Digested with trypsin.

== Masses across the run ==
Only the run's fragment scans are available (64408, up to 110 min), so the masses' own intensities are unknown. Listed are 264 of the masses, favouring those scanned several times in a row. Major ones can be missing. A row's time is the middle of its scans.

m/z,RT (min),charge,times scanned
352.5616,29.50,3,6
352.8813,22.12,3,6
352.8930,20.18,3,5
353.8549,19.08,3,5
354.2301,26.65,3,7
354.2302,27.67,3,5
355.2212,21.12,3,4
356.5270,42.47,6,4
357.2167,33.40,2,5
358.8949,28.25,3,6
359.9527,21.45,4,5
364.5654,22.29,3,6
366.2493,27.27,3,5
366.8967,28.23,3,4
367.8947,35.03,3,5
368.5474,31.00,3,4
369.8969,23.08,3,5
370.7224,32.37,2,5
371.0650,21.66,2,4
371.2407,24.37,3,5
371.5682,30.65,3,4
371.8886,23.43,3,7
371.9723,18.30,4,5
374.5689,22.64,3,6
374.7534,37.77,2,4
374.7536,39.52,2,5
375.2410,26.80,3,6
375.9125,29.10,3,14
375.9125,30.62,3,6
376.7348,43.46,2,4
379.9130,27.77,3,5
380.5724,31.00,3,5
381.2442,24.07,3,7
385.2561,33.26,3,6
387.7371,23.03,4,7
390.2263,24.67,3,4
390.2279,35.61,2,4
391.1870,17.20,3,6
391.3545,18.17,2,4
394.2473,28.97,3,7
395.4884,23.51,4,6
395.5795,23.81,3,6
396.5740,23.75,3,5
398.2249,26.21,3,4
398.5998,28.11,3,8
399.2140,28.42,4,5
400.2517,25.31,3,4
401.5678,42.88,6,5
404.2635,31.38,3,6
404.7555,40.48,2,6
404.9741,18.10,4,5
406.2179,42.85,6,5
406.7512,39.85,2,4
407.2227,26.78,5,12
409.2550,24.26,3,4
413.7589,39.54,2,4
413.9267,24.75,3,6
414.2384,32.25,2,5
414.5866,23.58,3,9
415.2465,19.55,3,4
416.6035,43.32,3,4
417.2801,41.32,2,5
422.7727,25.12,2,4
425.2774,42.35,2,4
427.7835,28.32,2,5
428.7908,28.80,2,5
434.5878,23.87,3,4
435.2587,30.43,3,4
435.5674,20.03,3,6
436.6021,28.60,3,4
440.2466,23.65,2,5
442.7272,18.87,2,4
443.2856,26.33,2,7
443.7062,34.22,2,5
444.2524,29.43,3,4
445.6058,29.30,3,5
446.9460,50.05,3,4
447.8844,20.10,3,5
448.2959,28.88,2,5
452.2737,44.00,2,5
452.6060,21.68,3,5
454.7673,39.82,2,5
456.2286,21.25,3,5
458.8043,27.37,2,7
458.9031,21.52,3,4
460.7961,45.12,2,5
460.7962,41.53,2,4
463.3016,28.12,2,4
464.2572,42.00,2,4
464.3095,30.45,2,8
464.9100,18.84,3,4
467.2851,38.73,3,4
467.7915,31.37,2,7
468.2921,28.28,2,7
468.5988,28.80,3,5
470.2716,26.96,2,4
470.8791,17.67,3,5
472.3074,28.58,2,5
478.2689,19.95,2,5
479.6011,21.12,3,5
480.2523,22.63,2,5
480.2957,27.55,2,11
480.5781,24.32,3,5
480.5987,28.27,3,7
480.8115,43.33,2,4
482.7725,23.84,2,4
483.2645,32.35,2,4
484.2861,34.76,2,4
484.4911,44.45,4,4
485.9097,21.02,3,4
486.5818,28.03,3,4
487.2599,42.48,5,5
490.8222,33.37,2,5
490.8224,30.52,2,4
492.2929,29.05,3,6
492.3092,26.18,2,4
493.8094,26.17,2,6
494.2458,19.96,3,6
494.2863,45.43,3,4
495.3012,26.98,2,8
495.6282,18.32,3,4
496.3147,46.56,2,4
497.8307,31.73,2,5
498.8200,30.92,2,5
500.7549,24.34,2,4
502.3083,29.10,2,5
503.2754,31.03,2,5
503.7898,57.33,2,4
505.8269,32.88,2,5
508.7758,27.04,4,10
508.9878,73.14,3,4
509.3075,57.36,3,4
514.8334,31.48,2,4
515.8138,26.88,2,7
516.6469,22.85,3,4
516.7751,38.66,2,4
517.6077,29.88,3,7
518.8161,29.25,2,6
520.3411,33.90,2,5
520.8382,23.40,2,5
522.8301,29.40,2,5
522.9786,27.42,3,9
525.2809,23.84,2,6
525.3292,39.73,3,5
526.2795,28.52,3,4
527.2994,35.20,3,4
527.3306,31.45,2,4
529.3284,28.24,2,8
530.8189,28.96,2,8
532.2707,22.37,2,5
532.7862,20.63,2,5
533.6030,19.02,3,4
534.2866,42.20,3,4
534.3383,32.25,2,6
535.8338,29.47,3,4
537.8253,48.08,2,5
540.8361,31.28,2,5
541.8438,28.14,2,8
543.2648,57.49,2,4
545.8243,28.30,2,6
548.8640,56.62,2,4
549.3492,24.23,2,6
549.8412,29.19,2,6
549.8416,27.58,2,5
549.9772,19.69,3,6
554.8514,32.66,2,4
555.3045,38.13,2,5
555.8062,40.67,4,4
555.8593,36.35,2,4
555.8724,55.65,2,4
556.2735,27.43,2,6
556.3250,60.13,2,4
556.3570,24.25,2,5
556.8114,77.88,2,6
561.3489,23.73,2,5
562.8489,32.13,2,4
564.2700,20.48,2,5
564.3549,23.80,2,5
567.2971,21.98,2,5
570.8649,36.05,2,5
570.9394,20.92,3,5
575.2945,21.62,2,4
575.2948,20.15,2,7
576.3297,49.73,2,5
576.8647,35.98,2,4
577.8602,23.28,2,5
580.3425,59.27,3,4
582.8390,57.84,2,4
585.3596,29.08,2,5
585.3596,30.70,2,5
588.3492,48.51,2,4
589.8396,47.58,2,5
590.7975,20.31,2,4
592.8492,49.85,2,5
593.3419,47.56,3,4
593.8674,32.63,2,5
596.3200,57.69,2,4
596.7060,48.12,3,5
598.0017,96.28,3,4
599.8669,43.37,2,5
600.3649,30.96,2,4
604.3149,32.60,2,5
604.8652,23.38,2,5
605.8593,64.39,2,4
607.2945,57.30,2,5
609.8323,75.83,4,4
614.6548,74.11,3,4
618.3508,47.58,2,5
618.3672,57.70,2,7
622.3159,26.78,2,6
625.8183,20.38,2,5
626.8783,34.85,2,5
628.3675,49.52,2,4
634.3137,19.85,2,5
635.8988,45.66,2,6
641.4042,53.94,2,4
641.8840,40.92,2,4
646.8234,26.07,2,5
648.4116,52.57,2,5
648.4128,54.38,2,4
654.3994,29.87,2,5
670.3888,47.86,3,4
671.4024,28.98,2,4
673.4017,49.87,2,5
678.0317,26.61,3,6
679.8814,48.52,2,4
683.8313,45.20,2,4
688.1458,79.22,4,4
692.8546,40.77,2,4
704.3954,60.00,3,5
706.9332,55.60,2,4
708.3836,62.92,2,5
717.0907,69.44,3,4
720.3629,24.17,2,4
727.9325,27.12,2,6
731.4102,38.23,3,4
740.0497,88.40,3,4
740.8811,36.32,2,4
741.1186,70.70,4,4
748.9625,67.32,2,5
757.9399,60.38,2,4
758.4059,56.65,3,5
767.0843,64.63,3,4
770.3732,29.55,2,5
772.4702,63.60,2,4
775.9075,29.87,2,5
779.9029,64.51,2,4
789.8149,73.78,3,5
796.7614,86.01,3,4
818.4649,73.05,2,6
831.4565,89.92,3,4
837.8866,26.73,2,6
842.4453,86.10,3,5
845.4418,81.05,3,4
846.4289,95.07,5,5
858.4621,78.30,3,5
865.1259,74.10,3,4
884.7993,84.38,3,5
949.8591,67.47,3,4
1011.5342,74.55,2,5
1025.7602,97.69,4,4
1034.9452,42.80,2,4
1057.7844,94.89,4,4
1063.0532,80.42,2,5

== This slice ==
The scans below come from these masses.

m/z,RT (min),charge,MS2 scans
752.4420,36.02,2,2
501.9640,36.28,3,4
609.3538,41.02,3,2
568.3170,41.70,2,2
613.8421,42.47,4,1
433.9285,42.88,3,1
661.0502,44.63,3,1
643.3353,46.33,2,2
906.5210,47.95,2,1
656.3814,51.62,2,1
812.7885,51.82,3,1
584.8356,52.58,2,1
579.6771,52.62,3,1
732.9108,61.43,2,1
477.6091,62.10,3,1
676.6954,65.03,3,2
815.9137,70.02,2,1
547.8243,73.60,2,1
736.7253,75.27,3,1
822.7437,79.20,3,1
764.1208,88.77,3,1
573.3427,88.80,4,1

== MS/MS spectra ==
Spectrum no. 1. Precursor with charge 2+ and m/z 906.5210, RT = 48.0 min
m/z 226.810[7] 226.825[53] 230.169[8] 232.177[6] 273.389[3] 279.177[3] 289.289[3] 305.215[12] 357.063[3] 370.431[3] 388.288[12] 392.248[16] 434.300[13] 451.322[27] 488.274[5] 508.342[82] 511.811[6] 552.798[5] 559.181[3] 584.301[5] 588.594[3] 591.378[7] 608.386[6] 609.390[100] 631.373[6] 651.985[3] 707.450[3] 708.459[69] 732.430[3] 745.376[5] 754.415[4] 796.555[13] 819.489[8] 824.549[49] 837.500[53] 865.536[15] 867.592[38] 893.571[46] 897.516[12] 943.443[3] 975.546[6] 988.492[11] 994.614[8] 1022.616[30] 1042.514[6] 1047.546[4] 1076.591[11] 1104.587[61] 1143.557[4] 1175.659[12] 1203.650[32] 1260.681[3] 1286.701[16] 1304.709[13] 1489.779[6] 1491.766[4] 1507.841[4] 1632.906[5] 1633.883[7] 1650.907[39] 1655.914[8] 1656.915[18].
Candidates, best first:
#1 (tmtpro)-SK(tmtpro)C(triox)EVTGK(tmtpro) - 0.90
Ions assigned: tag ion at 305.215 | b1 at 392.248 | y1-NH3 at 434.300 | y1 at 451.322 | y2 at 508.342 | b4(2+) at 552.798 | int K(tmtpro)C(triox) at 584.301 | y3-H2O at 591.378 | y3 at 609.390 | y4 at 708.459 | a2 at 796.555 | y5-H2O at 819.489 | b2 at 824.549 | y5 at 837.500 | prec-H2O(2+) at 897.516 | b3 at 975.546 | y6 at 988.492 | a4 at 1076.591 | b4 at 1104.587 | a5 at 1175.659 | b5 at 1203.650 | b6-H2O at 1286.701 | b6 at 1304.709

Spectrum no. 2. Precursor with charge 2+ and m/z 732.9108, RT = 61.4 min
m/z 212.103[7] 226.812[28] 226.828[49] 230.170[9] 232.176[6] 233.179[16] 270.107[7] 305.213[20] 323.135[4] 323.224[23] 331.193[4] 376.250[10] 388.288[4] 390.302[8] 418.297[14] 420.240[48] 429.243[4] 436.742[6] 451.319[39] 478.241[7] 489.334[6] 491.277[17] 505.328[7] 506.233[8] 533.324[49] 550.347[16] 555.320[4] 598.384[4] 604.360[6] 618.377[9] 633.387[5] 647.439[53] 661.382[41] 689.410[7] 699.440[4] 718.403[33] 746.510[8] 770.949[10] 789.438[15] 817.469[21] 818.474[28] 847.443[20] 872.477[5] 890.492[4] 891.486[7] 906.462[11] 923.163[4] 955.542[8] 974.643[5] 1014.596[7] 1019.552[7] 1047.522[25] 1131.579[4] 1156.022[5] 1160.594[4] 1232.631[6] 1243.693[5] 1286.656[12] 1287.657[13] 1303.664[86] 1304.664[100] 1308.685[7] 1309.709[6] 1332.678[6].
Candidates, best first:
#1 (tmtpro)-IAEAC(cam)GITGIR - 0.45
#2 (tmtpro)-IAEAC(cam)GITGLR - 0.45
Mass alone cannot separate the I and L versions.
Ions assigned, assuming the first: tag ion at 305.213 | a1 at 390.302 | b1 at 418.297 | y4-NH3 at 429.243 | b2 at 489.334 | b3 at 618.377 | b4 at 689.410 | y8 at 847.443 | b6 at 906.462 | b7 at 1019.552 | y10 at 1047.522
Looks chimeric with: (tmtpro)-ADLNVPVK(tmtpro), 2+, precursor 732.46. Ions: y1 at 451.319 | b2 at 491.277 | b3 at 604.360 | y3 at 647.439 | b4 at 718.403 | y4 at 746.510 | b5 at 817.469

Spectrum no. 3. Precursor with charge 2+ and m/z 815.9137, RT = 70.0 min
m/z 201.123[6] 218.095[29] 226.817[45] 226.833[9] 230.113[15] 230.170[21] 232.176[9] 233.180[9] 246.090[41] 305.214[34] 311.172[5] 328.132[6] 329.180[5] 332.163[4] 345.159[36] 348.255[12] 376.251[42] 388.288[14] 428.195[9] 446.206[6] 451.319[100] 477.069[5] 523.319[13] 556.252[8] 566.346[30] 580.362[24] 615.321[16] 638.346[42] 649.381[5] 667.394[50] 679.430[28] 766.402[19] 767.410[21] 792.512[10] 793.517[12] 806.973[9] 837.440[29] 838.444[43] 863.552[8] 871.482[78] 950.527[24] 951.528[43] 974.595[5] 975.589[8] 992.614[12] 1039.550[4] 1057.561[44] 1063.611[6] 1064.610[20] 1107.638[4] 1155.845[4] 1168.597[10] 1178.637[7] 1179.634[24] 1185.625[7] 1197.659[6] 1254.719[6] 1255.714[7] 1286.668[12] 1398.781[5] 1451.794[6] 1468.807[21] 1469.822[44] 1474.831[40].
Candidates, best first:
#1 NMVTQWGFSEK(tmtpro) - 0.99
Ions assigned: a2 at 218.095 | b2 at 246.090 | tag ion at 305.214 | int VTQ-H2O at 311.172 | b3-NH3 at 328.132 | int VTQ at 329.180 | int MVT at 332.163 | b3 at 345.159 | b4-H2O at 428.195 | b4 at 446.206 | y1 at 451.319 | b5-H2O at 556.252 | y2 at 580.362 | y3-H2O at 649.381 | y3 at 667.394 | y5 at 871.482 | y6-H2O at 1039.550 | y6 at 1057.561 | y7-NH3 at 1168.597 | y7 at 1185.625 | y8 at 1286.668

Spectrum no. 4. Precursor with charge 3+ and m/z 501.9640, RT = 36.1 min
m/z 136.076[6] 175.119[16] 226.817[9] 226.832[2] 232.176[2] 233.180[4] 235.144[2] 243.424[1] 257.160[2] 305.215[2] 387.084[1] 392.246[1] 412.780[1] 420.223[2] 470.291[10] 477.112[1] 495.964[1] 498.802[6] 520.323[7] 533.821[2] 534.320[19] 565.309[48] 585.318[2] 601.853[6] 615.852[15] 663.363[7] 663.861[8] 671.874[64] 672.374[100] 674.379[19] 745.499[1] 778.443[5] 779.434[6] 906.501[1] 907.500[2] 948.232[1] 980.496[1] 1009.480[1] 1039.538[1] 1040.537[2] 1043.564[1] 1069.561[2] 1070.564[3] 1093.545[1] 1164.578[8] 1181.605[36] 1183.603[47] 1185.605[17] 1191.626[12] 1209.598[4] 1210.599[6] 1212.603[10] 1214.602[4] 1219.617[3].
Candidates, best first:
#1 (tmtpro)-SK(tmtpro)DGAYVR - 0.99
Ions assigned: imm Y at 136.076 | y1 at 175.119 | y2-NH3 at 257.160 | tag ion at 305.215 | b1 at 392.246 | b2(2+) at 412.780 | y3-NH3 at 420.223 | b3(2+) at 470.291 | prec-H2O(3+) at 495.964 | b4(2+) at 498.802 | b5(2+) at 534.320 | y5 at 565.309 | b6(2+) at 615.852

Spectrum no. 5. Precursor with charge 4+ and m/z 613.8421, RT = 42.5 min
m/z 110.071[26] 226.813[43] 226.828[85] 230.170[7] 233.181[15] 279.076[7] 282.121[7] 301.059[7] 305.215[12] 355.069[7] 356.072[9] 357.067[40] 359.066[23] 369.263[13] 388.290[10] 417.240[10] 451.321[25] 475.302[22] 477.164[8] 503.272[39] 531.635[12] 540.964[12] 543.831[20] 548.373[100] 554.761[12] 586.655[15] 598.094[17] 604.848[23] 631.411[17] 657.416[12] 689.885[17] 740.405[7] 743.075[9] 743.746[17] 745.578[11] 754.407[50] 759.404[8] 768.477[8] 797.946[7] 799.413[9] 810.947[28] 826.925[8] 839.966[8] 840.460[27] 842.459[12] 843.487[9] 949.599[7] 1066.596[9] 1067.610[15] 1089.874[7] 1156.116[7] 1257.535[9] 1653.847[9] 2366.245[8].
Candidates, best first:
#1 (tmtpro)-K(tmtpro)PDHYEEIHM(ox)PK(tmtpro) - 0.99
Ions assigned: imm H at 110.071 | tag ion at 305.215 | b1(2+) at 369.263 | b5(3+) at 417.240 | y1 at 451.321 | b3(2+) at 475.302 | b7(3+) at 503.272 | b8(3+) at 540.964 | b4(2+) at 543.831 | y2 at 548.373 | b9(3+) at 586.655 | y3-CH4SO at 631.411 | b6(2+) at 689.885 | b7(2+) at 754.407 | b8(2+) at 810.947 | b3 at 949.599

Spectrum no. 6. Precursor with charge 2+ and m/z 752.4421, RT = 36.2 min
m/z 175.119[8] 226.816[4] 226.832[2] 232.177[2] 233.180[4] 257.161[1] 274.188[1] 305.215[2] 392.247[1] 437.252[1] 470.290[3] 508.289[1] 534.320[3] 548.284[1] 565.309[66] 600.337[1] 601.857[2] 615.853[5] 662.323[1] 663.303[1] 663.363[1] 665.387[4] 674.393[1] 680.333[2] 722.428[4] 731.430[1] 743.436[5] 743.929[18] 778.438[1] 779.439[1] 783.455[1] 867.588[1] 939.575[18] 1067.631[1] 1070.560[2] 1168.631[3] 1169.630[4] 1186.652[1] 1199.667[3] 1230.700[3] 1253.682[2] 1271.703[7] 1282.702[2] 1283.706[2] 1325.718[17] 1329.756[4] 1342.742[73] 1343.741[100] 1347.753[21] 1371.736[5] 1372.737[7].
The same neutral mass as scan 4, in a different charge state and at about the same time. Recurring here: scan 4's b1, b5(2+), b6(2+), y1 and y5.
Candidates, best first:
#1 (tmtpro)-SK(tmtpro)DGAYVR - 0.99
Ions assigned: y1 at 175.119 | y2-NH3 at 257.161 | y2 at 274.188 | tag ion at 305.215 | b1 at 392.247 | y3 at 437.252 | y4 at 508.289 | b5(2+) at 534.320 | y5-NH3 at 548.284 | y5 at 565.309 | b6(2+) at 615.853 | y6-H2O at 662.323 | y6-NH3 at 663.303 | b7(2+) at 665.387 | y6 at 680.333 | prec-H2O(2+) at 743.436 | prec-NH3(2+) at 743.929 | b3 at 939.575 | b5 at 1067.631 | b6 at 1230.700 | b7 at 1329.756

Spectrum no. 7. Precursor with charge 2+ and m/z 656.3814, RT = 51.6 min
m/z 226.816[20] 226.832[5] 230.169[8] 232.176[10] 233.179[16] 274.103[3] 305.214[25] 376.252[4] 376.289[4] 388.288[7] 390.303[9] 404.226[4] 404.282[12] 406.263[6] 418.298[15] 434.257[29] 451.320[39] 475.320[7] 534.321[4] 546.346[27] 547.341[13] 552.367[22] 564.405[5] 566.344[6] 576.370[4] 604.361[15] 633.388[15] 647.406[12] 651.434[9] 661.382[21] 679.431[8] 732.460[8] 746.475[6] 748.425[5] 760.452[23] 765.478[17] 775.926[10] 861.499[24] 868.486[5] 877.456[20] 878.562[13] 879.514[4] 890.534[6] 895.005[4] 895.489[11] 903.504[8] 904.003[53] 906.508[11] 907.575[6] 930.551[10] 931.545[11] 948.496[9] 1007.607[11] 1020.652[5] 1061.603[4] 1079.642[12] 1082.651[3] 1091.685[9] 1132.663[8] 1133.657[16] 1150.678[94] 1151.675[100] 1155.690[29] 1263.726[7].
Candidates, best first: unidentified

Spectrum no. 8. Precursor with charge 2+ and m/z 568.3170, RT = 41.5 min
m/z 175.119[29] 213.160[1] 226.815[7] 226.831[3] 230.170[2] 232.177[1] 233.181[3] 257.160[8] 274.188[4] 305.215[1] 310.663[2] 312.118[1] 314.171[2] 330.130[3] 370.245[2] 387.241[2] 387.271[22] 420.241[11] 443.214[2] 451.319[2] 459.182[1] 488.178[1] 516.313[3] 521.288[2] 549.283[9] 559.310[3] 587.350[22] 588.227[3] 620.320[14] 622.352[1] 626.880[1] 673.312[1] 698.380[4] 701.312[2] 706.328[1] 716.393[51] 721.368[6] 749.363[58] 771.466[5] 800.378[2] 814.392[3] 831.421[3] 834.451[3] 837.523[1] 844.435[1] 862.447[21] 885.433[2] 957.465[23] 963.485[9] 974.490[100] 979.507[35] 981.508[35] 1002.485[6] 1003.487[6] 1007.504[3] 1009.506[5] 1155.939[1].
Candidates, best first:
#1 (tmtpro)-DEAEIVR - 0.99
Ions assigned: y1 at 175.119 | int IV at 213.160 | y2-NH3 at 257.160 | y2 at 274.188 | tag ion at 305.215 | int EAE-H2O at 312.118 | int AEI at 314.171 | int EAE at 330.130 | y3-NH3 at 370.245 | y3 at 387.271 | b1 at 420.241 | int EAEI at 443.214 | y4 at 516.313 | a2 at 521.288 | b2 at 549.283 | prec-H2O(2+) at 559.310 | y5 at 587.350 | b3 at 620.320 | y6-H2O at 698.380 | y6 at 716.393 | a4 at 721.368 | b4 at 749.363 | a5 at 834.451 | b5-H2O at 844.435 | b5 at 862.447

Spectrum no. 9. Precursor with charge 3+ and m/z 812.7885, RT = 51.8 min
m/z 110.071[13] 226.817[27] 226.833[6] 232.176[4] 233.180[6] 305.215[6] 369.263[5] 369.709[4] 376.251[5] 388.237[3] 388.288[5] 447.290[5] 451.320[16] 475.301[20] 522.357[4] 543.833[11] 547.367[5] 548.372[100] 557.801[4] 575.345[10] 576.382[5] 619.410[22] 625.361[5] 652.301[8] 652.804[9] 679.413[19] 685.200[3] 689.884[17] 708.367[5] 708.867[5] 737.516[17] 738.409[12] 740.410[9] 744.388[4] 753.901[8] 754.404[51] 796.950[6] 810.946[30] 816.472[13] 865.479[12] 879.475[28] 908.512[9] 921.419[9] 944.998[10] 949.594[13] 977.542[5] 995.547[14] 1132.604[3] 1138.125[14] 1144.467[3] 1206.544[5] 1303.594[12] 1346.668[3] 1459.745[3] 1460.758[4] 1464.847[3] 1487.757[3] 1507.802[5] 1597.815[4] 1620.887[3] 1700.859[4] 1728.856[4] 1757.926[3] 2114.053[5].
Compared with scan 5, the neutral mass is about 16.00 Da lighter. Shared peaks include scan 5's b3, b3(2+), b4(2+), b6(2+), b7(2+), b8(2+), y1 and y2.
Candidates, best first:
#1 (tmtpro)-K(tmtpro)PDHYEEIHMPK(tmtpro) - 0.99
Ions assigned: imm H at 110.071 | tag ion at 305.215 | b1(2+) at 369.263 | y1 at 451.320 | b3(2+) at 475.301 | b4(2+) at 543.833 | y2 at 548.372 | b5(2+) at 625.361 | y3 at 679.413 | b6(2+) at 689.884 | b1 at 737.516 | y9(2+) at 744.388 | b7(2+) at 754.404 | b8(2+) at 810.946 | y4 at 816.472 | b9(2+) at 879.475 | b10(2+) at 944.998 | b3 at 949.594 | y9 at 1487.757 | b7 at 1507.802 | b8 at 1620.887

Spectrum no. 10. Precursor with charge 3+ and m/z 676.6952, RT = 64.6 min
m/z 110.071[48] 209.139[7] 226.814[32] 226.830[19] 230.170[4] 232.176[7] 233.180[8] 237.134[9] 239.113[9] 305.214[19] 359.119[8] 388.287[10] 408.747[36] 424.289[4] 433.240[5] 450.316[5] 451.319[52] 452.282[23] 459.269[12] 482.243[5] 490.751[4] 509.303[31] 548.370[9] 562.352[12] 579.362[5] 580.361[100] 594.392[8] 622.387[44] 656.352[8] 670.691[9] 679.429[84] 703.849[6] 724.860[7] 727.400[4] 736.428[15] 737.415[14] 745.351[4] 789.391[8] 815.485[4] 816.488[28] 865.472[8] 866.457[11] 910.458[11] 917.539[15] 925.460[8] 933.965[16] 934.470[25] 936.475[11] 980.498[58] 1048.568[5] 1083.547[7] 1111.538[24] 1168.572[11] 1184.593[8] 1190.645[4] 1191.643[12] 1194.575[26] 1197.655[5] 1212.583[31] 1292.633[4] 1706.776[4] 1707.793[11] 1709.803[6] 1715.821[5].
Candidates, best first:
#1 (tmtpro)-FGINEN(deam)MTHVEK(tmtpro) - 0.90
#2 (tmtpro)-FGIN(deam)ENMTHVEK(tmtpro) - 0.05
The doubt is over which residue is modified.
Ions assigned, assuming the first: imm H at 110.071 | int HV-CO at 209.139 | int HV at 237.134 | int TH at 239.113 | tag ion at 305.214 | int NEN(deam) at 359.119 | y4(2+) at 408.747 | a1 at 424.289 | y1 at 451.319 | b1 at 452.282 | y5(2+) at 459.269 | b2 at 509.303 | y2-H2O at 562.352 | y2 at 580.361 | a3 at 594.392 | b3 at 622.387 | prec-H2O(3+) at 670.691 | y3 at 679.429 | y9(2+) at 703.849 | b10(2+) at 724.860 | b4 at 736.428 | y4 at 816.488 | b5 at 865.472 | y5 at 917.539 | b6 at 980.498 | y6 at 1048.568 | a7 at 1083.547 | b7 at 1111.538 | a8 at 1184.593 | b8-H2O at 1194.575 | b8 at 1212.583 | y8 at 1292.633

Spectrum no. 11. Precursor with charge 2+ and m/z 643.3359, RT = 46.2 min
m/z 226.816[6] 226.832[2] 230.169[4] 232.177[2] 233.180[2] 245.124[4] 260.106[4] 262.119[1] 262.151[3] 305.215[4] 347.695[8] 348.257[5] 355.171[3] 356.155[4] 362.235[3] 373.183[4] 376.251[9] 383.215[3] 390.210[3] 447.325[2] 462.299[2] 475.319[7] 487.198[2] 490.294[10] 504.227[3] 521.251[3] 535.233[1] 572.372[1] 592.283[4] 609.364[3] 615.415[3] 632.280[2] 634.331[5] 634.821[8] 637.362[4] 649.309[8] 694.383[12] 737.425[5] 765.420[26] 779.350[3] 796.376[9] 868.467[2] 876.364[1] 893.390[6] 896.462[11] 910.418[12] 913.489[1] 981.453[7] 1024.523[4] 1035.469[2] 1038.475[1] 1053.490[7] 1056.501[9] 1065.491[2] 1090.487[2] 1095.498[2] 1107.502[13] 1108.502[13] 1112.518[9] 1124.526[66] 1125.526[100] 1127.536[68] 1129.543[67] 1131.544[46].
Candidates, best first:
#1 (tmtpro)-ANFGAMQSR - 0.99
Ions assigned: y2-NH3 at 245.124 | int GAM at 260.106 | y2 at 262.151 | tag ion at 305.215 | a1 at 348.257 | y3-NH3 at 373.183 | b1 at 376.251 | y3 at 390.210 | a2 at 462.299 | b2 at 490.294 | y4-NH3 at 504.227 | y4 at 521.251 | y5 at 592.283 | a3 at 609.364 | y6-NH3 at 632.280 | prec-H2O(2+) at 634.331 | prec-NH3(2+) at 634.821 | b3 at 637.362 | y6 at 649.309 | b4 at 694.383 | a5 at 737.425 | b5 at 765.420 | y7-NH3 at 779.350 | y7 at 796.376 | a6 at 868.467 | y8-NH3 at 893.390 | b6 at 896.462 | y8 at 910.418 | b7 at 1024.523

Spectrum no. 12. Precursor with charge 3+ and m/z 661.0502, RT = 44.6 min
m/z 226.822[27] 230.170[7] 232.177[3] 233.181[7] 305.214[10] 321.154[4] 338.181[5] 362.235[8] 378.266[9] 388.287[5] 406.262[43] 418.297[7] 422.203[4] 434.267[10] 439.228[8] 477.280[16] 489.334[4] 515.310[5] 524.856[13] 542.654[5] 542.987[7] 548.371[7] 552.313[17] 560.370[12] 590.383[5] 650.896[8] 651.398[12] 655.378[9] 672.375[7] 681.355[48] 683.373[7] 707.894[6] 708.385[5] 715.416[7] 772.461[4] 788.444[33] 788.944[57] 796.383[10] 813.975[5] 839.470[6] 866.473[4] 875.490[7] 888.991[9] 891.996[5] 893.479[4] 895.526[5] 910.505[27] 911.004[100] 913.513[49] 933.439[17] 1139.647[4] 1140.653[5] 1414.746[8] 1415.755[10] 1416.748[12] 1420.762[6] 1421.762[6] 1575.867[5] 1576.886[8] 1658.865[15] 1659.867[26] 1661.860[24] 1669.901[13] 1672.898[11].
Candidates, best first:
#1 (tmtpro)-TPIK(tmtpro)HDEITYR - 0.99
Ions assigned: tag ion at 305.214 | y2-NH3 at 321.154 | y2 at 338.181 | a1 at 378.266 | b1 at 406.262 | y3-NH3 at 422.203 | y3 at 439.228 | b4(2+) at 524.856 | y4 at 552.313 | b6(2+) at 650.896 | b6(2+) iso1 at 651.398 | prec-NH3(3+) at 655.378 | y5 at 681.355 | y8(2+) at 683.373 | b7(2+) at 715.416 | y10(2+) at 788.444 | y10(2+) iso1 at 788.944 | y6 at 796.383 | b9-NH3(2+) at 813.975 | int PIK(tmtpro)HD at 895.526 | y7 at 933.439 | y10 at 1575.867

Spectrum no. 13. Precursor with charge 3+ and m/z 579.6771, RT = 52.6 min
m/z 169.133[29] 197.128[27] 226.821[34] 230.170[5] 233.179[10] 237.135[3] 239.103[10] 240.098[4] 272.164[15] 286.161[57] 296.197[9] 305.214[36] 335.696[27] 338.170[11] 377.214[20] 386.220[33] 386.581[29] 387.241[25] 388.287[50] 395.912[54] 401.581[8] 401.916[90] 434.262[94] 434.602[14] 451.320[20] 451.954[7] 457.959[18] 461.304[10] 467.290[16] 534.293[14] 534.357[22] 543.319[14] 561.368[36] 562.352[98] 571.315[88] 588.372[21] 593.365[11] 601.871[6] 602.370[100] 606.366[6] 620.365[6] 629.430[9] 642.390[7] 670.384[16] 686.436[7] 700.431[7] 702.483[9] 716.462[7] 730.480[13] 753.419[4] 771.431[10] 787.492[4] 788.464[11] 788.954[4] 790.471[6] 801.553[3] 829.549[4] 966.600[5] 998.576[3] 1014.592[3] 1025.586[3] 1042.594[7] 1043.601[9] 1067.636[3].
Candidates, best first:
#1 (tmtpro)-EHVTK(tmtpro)PVVGY - 0.99
Ions assigned: y2 at 239.103 | b2(2+) at 286.161 | int PVV at 296.197 | tag ion at 305.214 | b3(2+) at 335.696 | y3 at 338.170 | b4-H2O(2+) at 377.214 | b4(2+) at 386.220 | y5 at 534.293 | a2 at 543.319 | b2 at 571.315 | b5-H2O(2+) at 593.365 | b5(2+) at 602.370 | int K(tmtpro)PV at 629.430 | a3 at 642.390 | b3 at 670.384 | b7(2+) at 700.431 | int VTK(tmtpro)P at 730.480 | b4-H2O at 753.419 | b4 at 771.431 | y6 at 966.600 | y7 at 1067.636

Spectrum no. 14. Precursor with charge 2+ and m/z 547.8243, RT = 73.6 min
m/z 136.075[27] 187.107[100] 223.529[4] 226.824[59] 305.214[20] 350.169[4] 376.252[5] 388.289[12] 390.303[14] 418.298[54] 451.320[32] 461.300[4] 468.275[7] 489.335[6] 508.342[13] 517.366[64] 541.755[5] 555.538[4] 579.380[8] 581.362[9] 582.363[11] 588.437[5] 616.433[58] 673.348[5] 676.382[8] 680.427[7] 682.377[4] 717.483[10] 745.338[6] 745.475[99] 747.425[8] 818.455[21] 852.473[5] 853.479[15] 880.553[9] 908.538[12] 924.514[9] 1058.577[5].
Candidates, best first:
#1 (tmtpro)-LVVEYPA - 0.95
Ions assigned: imm Y at 136.075 | y2 at 187.107 | tag ion at 305.214 | y3 at 350.169 | a1 at 390.303 | b1 at 418.298 | b2 at 517.366 | a3 at 588.437 | b3 at 616.433 | a4 at 717.483 | b4 at 745.475 | b5 at 908.538

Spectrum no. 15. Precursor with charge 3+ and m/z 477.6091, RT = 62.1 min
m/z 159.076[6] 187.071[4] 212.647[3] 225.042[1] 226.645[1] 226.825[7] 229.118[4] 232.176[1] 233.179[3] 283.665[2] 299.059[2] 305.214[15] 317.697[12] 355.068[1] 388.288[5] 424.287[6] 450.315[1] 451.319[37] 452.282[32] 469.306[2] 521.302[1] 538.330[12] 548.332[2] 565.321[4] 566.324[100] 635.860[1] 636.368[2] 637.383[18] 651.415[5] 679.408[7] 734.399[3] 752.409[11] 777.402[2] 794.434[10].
Candidates, best first:
#1 (tmtpro)-FNIDADK(tmtpro) - 0.99
Ions assigned: int DA-CO at 159.076 | int DA at 187.071 | int ID at 229.118 | tag ion at 305.214 | a1 at 424.287 | y1 at 451.319 | b1 at 452.282 | a2 at 538.330 | y2-H2O at 548.332 | b2 at 566.324 | y3 at 637.383 | a3 at 651.415 | b3 at 679.408 | y4-H2O at 734.399 | y4 at 752.409 | b4-NH3 at 777.402 | b4 at 794.434

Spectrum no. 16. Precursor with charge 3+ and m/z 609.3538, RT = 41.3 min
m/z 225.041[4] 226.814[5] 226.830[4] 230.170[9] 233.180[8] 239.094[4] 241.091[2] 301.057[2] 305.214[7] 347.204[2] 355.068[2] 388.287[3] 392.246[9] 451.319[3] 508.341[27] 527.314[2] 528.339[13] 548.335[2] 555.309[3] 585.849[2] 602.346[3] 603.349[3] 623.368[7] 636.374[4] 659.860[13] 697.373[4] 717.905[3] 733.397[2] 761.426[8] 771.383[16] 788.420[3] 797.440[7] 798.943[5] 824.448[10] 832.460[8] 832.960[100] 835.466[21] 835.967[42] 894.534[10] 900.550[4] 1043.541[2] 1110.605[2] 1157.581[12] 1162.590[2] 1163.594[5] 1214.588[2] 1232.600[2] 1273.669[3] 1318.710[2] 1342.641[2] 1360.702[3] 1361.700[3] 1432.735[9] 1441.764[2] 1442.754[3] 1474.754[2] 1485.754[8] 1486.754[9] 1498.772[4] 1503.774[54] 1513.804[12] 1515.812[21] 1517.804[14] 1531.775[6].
Candidates, best first:
#1 (tmtpro)-SYTDK(tmtpro)N(deam)GK(tmtpro) - 0.99
Ions assigned: tag ion at 305.214 | b1 at 392.246 | y1 at 451.319 | y2 at 508.341 | a2 at 527.314 | y4(2+) at 528.339 | b2 at 555.309 | y5(2+) at 585.849 | b5(2+) at 602.346 | prec-H2O(3+) at 603.349 | y3 at 623.368 | y6(2+) at 636.374 | b6(2+) at 659.860 | y7(2+) at 717.905 | b4 at 771.383 | b6 at 1318.710

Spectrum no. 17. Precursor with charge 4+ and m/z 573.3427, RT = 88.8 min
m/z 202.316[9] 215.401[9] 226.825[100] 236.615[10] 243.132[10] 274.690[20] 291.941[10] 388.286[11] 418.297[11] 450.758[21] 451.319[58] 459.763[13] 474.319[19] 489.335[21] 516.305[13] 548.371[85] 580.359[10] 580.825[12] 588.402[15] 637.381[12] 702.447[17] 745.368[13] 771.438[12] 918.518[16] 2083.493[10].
Candidates, best first:
#1 (tmtpro)-LAVNSELEVVAEAIPK(tmtpro) - 0.75
#2 (tmtpro)-LAVNSELEVVAEALPK(tmtpro) - 0.15
Mass alone cannot separate the I and L versions.
Ions assigned, assuming the first: int EL at 243.132 | y2(2+) at 274.690 | b1 at 418.297 | y1 at 451.319 | b2 at 489.335 | y2 at 548.371 | b3 at 588.402 | b4 at 702.447 | b6 at 918.518

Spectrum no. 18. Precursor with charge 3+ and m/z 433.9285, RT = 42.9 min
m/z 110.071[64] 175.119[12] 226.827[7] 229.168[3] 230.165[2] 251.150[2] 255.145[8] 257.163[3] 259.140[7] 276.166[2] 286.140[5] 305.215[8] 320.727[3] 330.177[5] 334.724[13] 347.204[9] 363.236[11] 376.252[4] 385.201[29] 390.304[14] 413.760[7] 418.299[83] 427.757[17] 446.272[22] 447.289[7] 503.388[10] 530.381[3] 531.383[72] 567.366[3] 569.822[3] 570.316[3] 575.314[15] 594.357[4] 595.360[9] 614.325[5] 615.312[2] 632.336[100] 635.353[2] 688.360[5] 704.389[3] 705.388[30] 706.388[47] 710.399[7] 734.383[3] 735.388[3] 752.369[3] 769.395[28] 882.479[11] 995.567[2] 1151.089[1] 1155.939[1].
Candidates, best first:
#1 (tmtpro)-LIHGQ(deam)VATR - 0.99
Ions assigned: imm H at 110.071 | y1 at 175.119 | int IH at 251.150 | y2-NH3 at 259.140 | y2 at 276.166 | int GQ(deam)V at 286.140 | tag ion at 305.215 | y3-NH3 at 330.177 | b3(2+) at 334.724 | y3 at 347.204 | b4(2+) at 363.236 | y7(2+) at 385.201 | a1 at 390.304 | b1 at 418.299 | b5(2+) at 427.757 | y4 at 446.272 | a2 at 503.388 | b2 at 531.383 | y5 at 575.314 | y6-H2O at 614.325 | y6-NH3 at 615.312 | y6 at 632.336 | y7-NH3 at 752.369 | y7 at 769.395 | y8 at 882.479

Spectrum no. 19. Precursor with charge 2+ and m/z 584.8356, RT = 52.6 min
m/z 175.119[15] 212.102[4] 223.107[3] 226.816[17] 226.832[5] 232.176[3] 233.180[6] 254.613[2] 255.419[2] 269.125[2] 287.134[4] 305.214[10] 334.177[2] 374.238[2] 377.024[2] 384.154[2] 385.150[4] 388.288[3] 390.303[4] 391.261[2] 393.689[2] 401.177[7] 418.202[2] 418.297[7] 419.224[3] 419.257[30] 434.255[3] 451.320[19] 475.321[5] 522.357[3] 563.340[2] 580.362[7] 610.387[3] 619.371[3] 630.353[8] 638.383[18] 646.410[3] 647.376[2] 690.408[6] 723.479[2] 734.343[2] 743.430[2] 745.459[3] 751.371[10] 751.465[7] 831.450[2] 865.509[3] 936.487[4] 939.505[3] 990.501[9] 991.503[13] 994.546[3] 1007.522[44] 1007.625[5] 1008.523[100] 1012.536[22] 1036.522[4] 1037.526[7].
Candidates, best first:
#1 (tmtpro)-IGYINER - 0.99
Ions assigned: y1 at 175.119 | y2-NH3 at 287.134 | tag ion at 305.214 | a1 at 390.303 | y3-NH3 at 401.177 | y3 at 418.202 | b1 at 418.297 | b2 at 475.321 | a3 at 610.387 | b3 at 638.383 | y6-NH3 at 734.343 | y6 at 751.371 | b4 at 751.465 | b5 at 865.509 | b6 at 994.546

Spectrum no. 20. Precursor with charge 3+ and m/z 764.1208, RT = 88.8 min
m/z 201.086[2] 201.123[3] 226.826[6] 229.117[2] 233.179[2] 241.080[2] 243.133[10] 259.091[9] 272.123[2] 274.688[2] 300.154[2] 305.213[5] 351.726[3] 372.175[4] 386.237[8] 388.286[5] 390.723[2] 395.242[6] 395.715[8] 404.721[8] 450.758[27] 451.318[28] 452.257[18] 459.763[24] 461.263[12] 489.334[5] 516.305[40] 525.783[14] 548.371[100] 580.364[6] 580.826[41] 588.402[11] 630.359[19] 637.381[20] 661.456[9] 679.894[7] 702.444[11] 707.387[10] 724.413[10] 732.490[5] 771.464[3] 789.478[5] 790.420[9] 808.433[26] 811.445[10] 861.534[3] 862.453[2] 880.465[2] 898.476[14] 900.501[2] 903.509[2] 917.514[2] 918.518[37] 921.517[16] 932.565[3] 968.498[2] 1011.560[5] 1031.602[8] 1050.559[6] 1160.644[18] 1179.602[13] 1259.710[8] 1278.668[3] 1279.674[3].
Candidates, best first:
#1 (tmtpro)-LAVNSELEVVAEAIPK(tmtpro) - 0.80
#2 (tmtpro)-LAVNSELEVVAEALPK(tmtpro) - 0.15
Mass alone cannot separate the I and L versions.
Ions assigned, assuming the first: int AEA at 272.123 | y2(2+) at 274.688 | int VAE at 300.154 | tag ion at 305.213 | int ELE at 372.175 | y1 at 451.318 | b2 at 489.334 | y2 at 548.371 | b3 at 588.402 | y3 at 661.456 | b4 at 702.444 | y4 at 732.490 | b5-H2O at 771.464 | b5 at 789.478 | y5 at 861.534 | b6-H2O at 900.501 | b6 at 918.518 | y6 at 932.565 | b7 at 1031.602 | b8 at 1160.644 | b9 at 1259.710
Looks chimeric with: (tmtpro)-SLSDTLEEVLSSSGEK(tmtpro), 3+, precursor 763.75. Ions: y2 at 580.364 | y3 at 637.381 | b4 at 707.387 | y4 at 724.413 | b5 at 808.433 | y5 at 811.445 | y6 at 898.476 | b6 at 921.517 | y7 at 1011.560 | b7 at 1050.559 | b8 at 1179.602 | b9 at 1278.668

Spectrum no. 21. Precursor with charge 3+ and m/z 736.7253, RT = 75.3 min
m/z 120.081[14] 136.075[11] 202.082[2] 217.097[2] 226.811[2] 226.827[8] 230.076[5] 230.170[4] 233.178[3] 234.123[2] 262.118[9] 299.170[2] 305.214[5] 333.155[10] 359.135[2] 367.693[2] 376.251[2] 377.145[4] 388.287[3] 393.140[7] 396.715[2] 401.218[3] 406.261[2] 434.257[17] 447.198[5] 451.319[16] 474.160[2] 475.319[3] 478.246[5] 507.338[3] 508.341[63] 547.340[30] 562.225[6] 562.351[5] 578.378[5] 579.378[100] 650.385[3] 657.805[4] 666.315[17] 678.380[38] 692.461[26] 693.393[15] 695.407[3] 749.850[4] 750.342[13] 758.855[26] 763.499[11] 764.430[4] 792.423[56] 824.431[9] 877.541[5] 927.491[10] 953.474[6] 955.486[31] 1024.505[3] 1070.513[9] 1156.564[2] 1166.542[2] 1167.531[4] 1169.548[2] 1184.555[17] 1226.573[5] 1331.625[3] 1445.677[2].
Candidates, best first:
#1 (tmtpro)-ELMNYN(deam)NFNAIAGK(tmtpro) - 0.90
#2 (tmtpro)-ELMNYNN(deam)FNAIAGK(tmtpro) - 0.05
The doubt is over which residue is modified.
Ions assigned, assuming the first: imm F at 120.081 | imm Y at 136.075 | int N(deam)N-CO at 202.082 | int N(deam)N at 230.076 | int NF-CO at 234.123 | int NF at 262.118 | int NAI at 299.170 | tag ion at 305.214 | int FNA at 333.155 | int N(deam)NF at 377.145 | int NYN(deam) at 393.140 | a1 at 406.261 | b1 at 434.257 | int NFNA at 447.198 | y1 at 451.319 | y2 at 508.341 | b2 at 547.340 | y3-NH3 at 562.351 | y3 at 579.378 | a3 at 650.385 | b3 at 678.380 | y4 at 692.461 | y5 at 763.499 | a4 at 764.430 | b4 at 792.423 | y6 at 877.541 | a5 at 927.491 | b5 at 955.486 | b6 at 1070.513 | a7 at 1156.564 | b7-H2O at 1166.542 | b7-NH3 at 1167.531 | b7 at 1184.555 | b8 at 1331.625 | b9 at 1445.677

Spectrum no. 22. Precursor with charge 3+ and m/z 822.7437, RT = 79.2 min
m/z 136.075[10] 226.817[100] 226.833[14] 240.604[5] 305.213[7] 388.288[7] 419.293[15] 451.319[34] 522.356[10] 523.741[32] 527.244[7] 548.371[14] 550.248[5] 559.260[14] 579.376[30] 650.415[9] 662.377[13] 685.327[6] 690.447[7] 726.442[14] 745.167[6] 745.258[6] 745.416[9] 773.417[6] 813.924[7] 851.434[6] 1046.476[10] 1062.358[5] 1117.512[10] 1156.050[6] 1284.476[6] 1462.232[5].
Candidates, best first:
#1 (tmtpro)-SM(ox)SYQEAMELSYFGAK(tmtpro) - 0.90
Ions assigned: imm Y at 136.075 | tag ion at 305.213 | y1 at 451.319 | y2 at 522.356 | y3 at 579.376 | y4 at 726.442 | b6 at 1046.476 | b7 at 1117.512

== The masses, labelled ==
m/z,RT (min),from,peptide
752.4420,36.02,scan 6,(tmtpro)-SK(tmtpro)DGAYVR
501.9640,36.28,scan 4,(tmtpro)-SK(tmtpro)DGAYVR
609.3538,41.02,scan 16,(tmtpro)-SYTDK(tmtpro)N(deam)GK(tmtpro)
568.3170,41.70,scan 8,(tmtpro)-DEAEIVR
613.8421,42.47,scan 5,(tmtpro)-K(tmtpro)PDHYEEIHM(ox)PK(tmtpro)
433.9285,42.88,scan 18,(tmtpro)-LIHGQ(deam)VATR
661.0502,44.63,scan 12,(tmtpro)-TPIK(tmtpro)HDEITYR
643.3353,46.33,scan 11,(tmtpro)-ANFGAMQSR
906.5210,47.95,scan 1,(tmtpro)-SK(tmtpro)C(triox)EVTGK(tmtpro)
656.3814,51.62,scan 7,unlabelled
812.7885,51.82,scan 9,(tmtpro)-K(tmtpro)PDHYEEIHMPK(tmtpro)
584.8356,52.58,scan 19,(tmtpro)-IGYINER
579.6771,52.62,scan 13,(tmtpro)-EHVTK(tmtpro)PVVGY
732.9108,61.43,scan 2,(tmtpro)-IAEAC(cam)GITGIR (I or L uncertain)
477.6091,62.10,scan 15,(tmtpro)-FNIDADK(tmtpro)
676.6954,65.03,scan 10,(tmtpro)-FGINEN(deam)MTHVEK(tmtpro) (site uncertain)
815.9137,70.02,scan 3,NMVTQWGFSEK(tmtpro)
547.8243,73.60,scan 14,(tmtpro)-LVVEYPA
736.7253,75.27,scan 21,(tmtpro)-ELMNYN(deam)NFNAIAGK(tmtpro) (site uncertain)
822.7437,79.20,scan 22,(tmtpro)-SM(ox)SYQEAMELSYFGAK(tmtpro)
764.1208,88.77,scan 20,(tmtpro)-LAVNSELEVVAEAIPK(tmtpro) (I or L uncertain)
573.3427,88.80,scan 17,(tmtpro)-LAVNSELEVVAEAIPK(tmtpro) (I or L uncertain)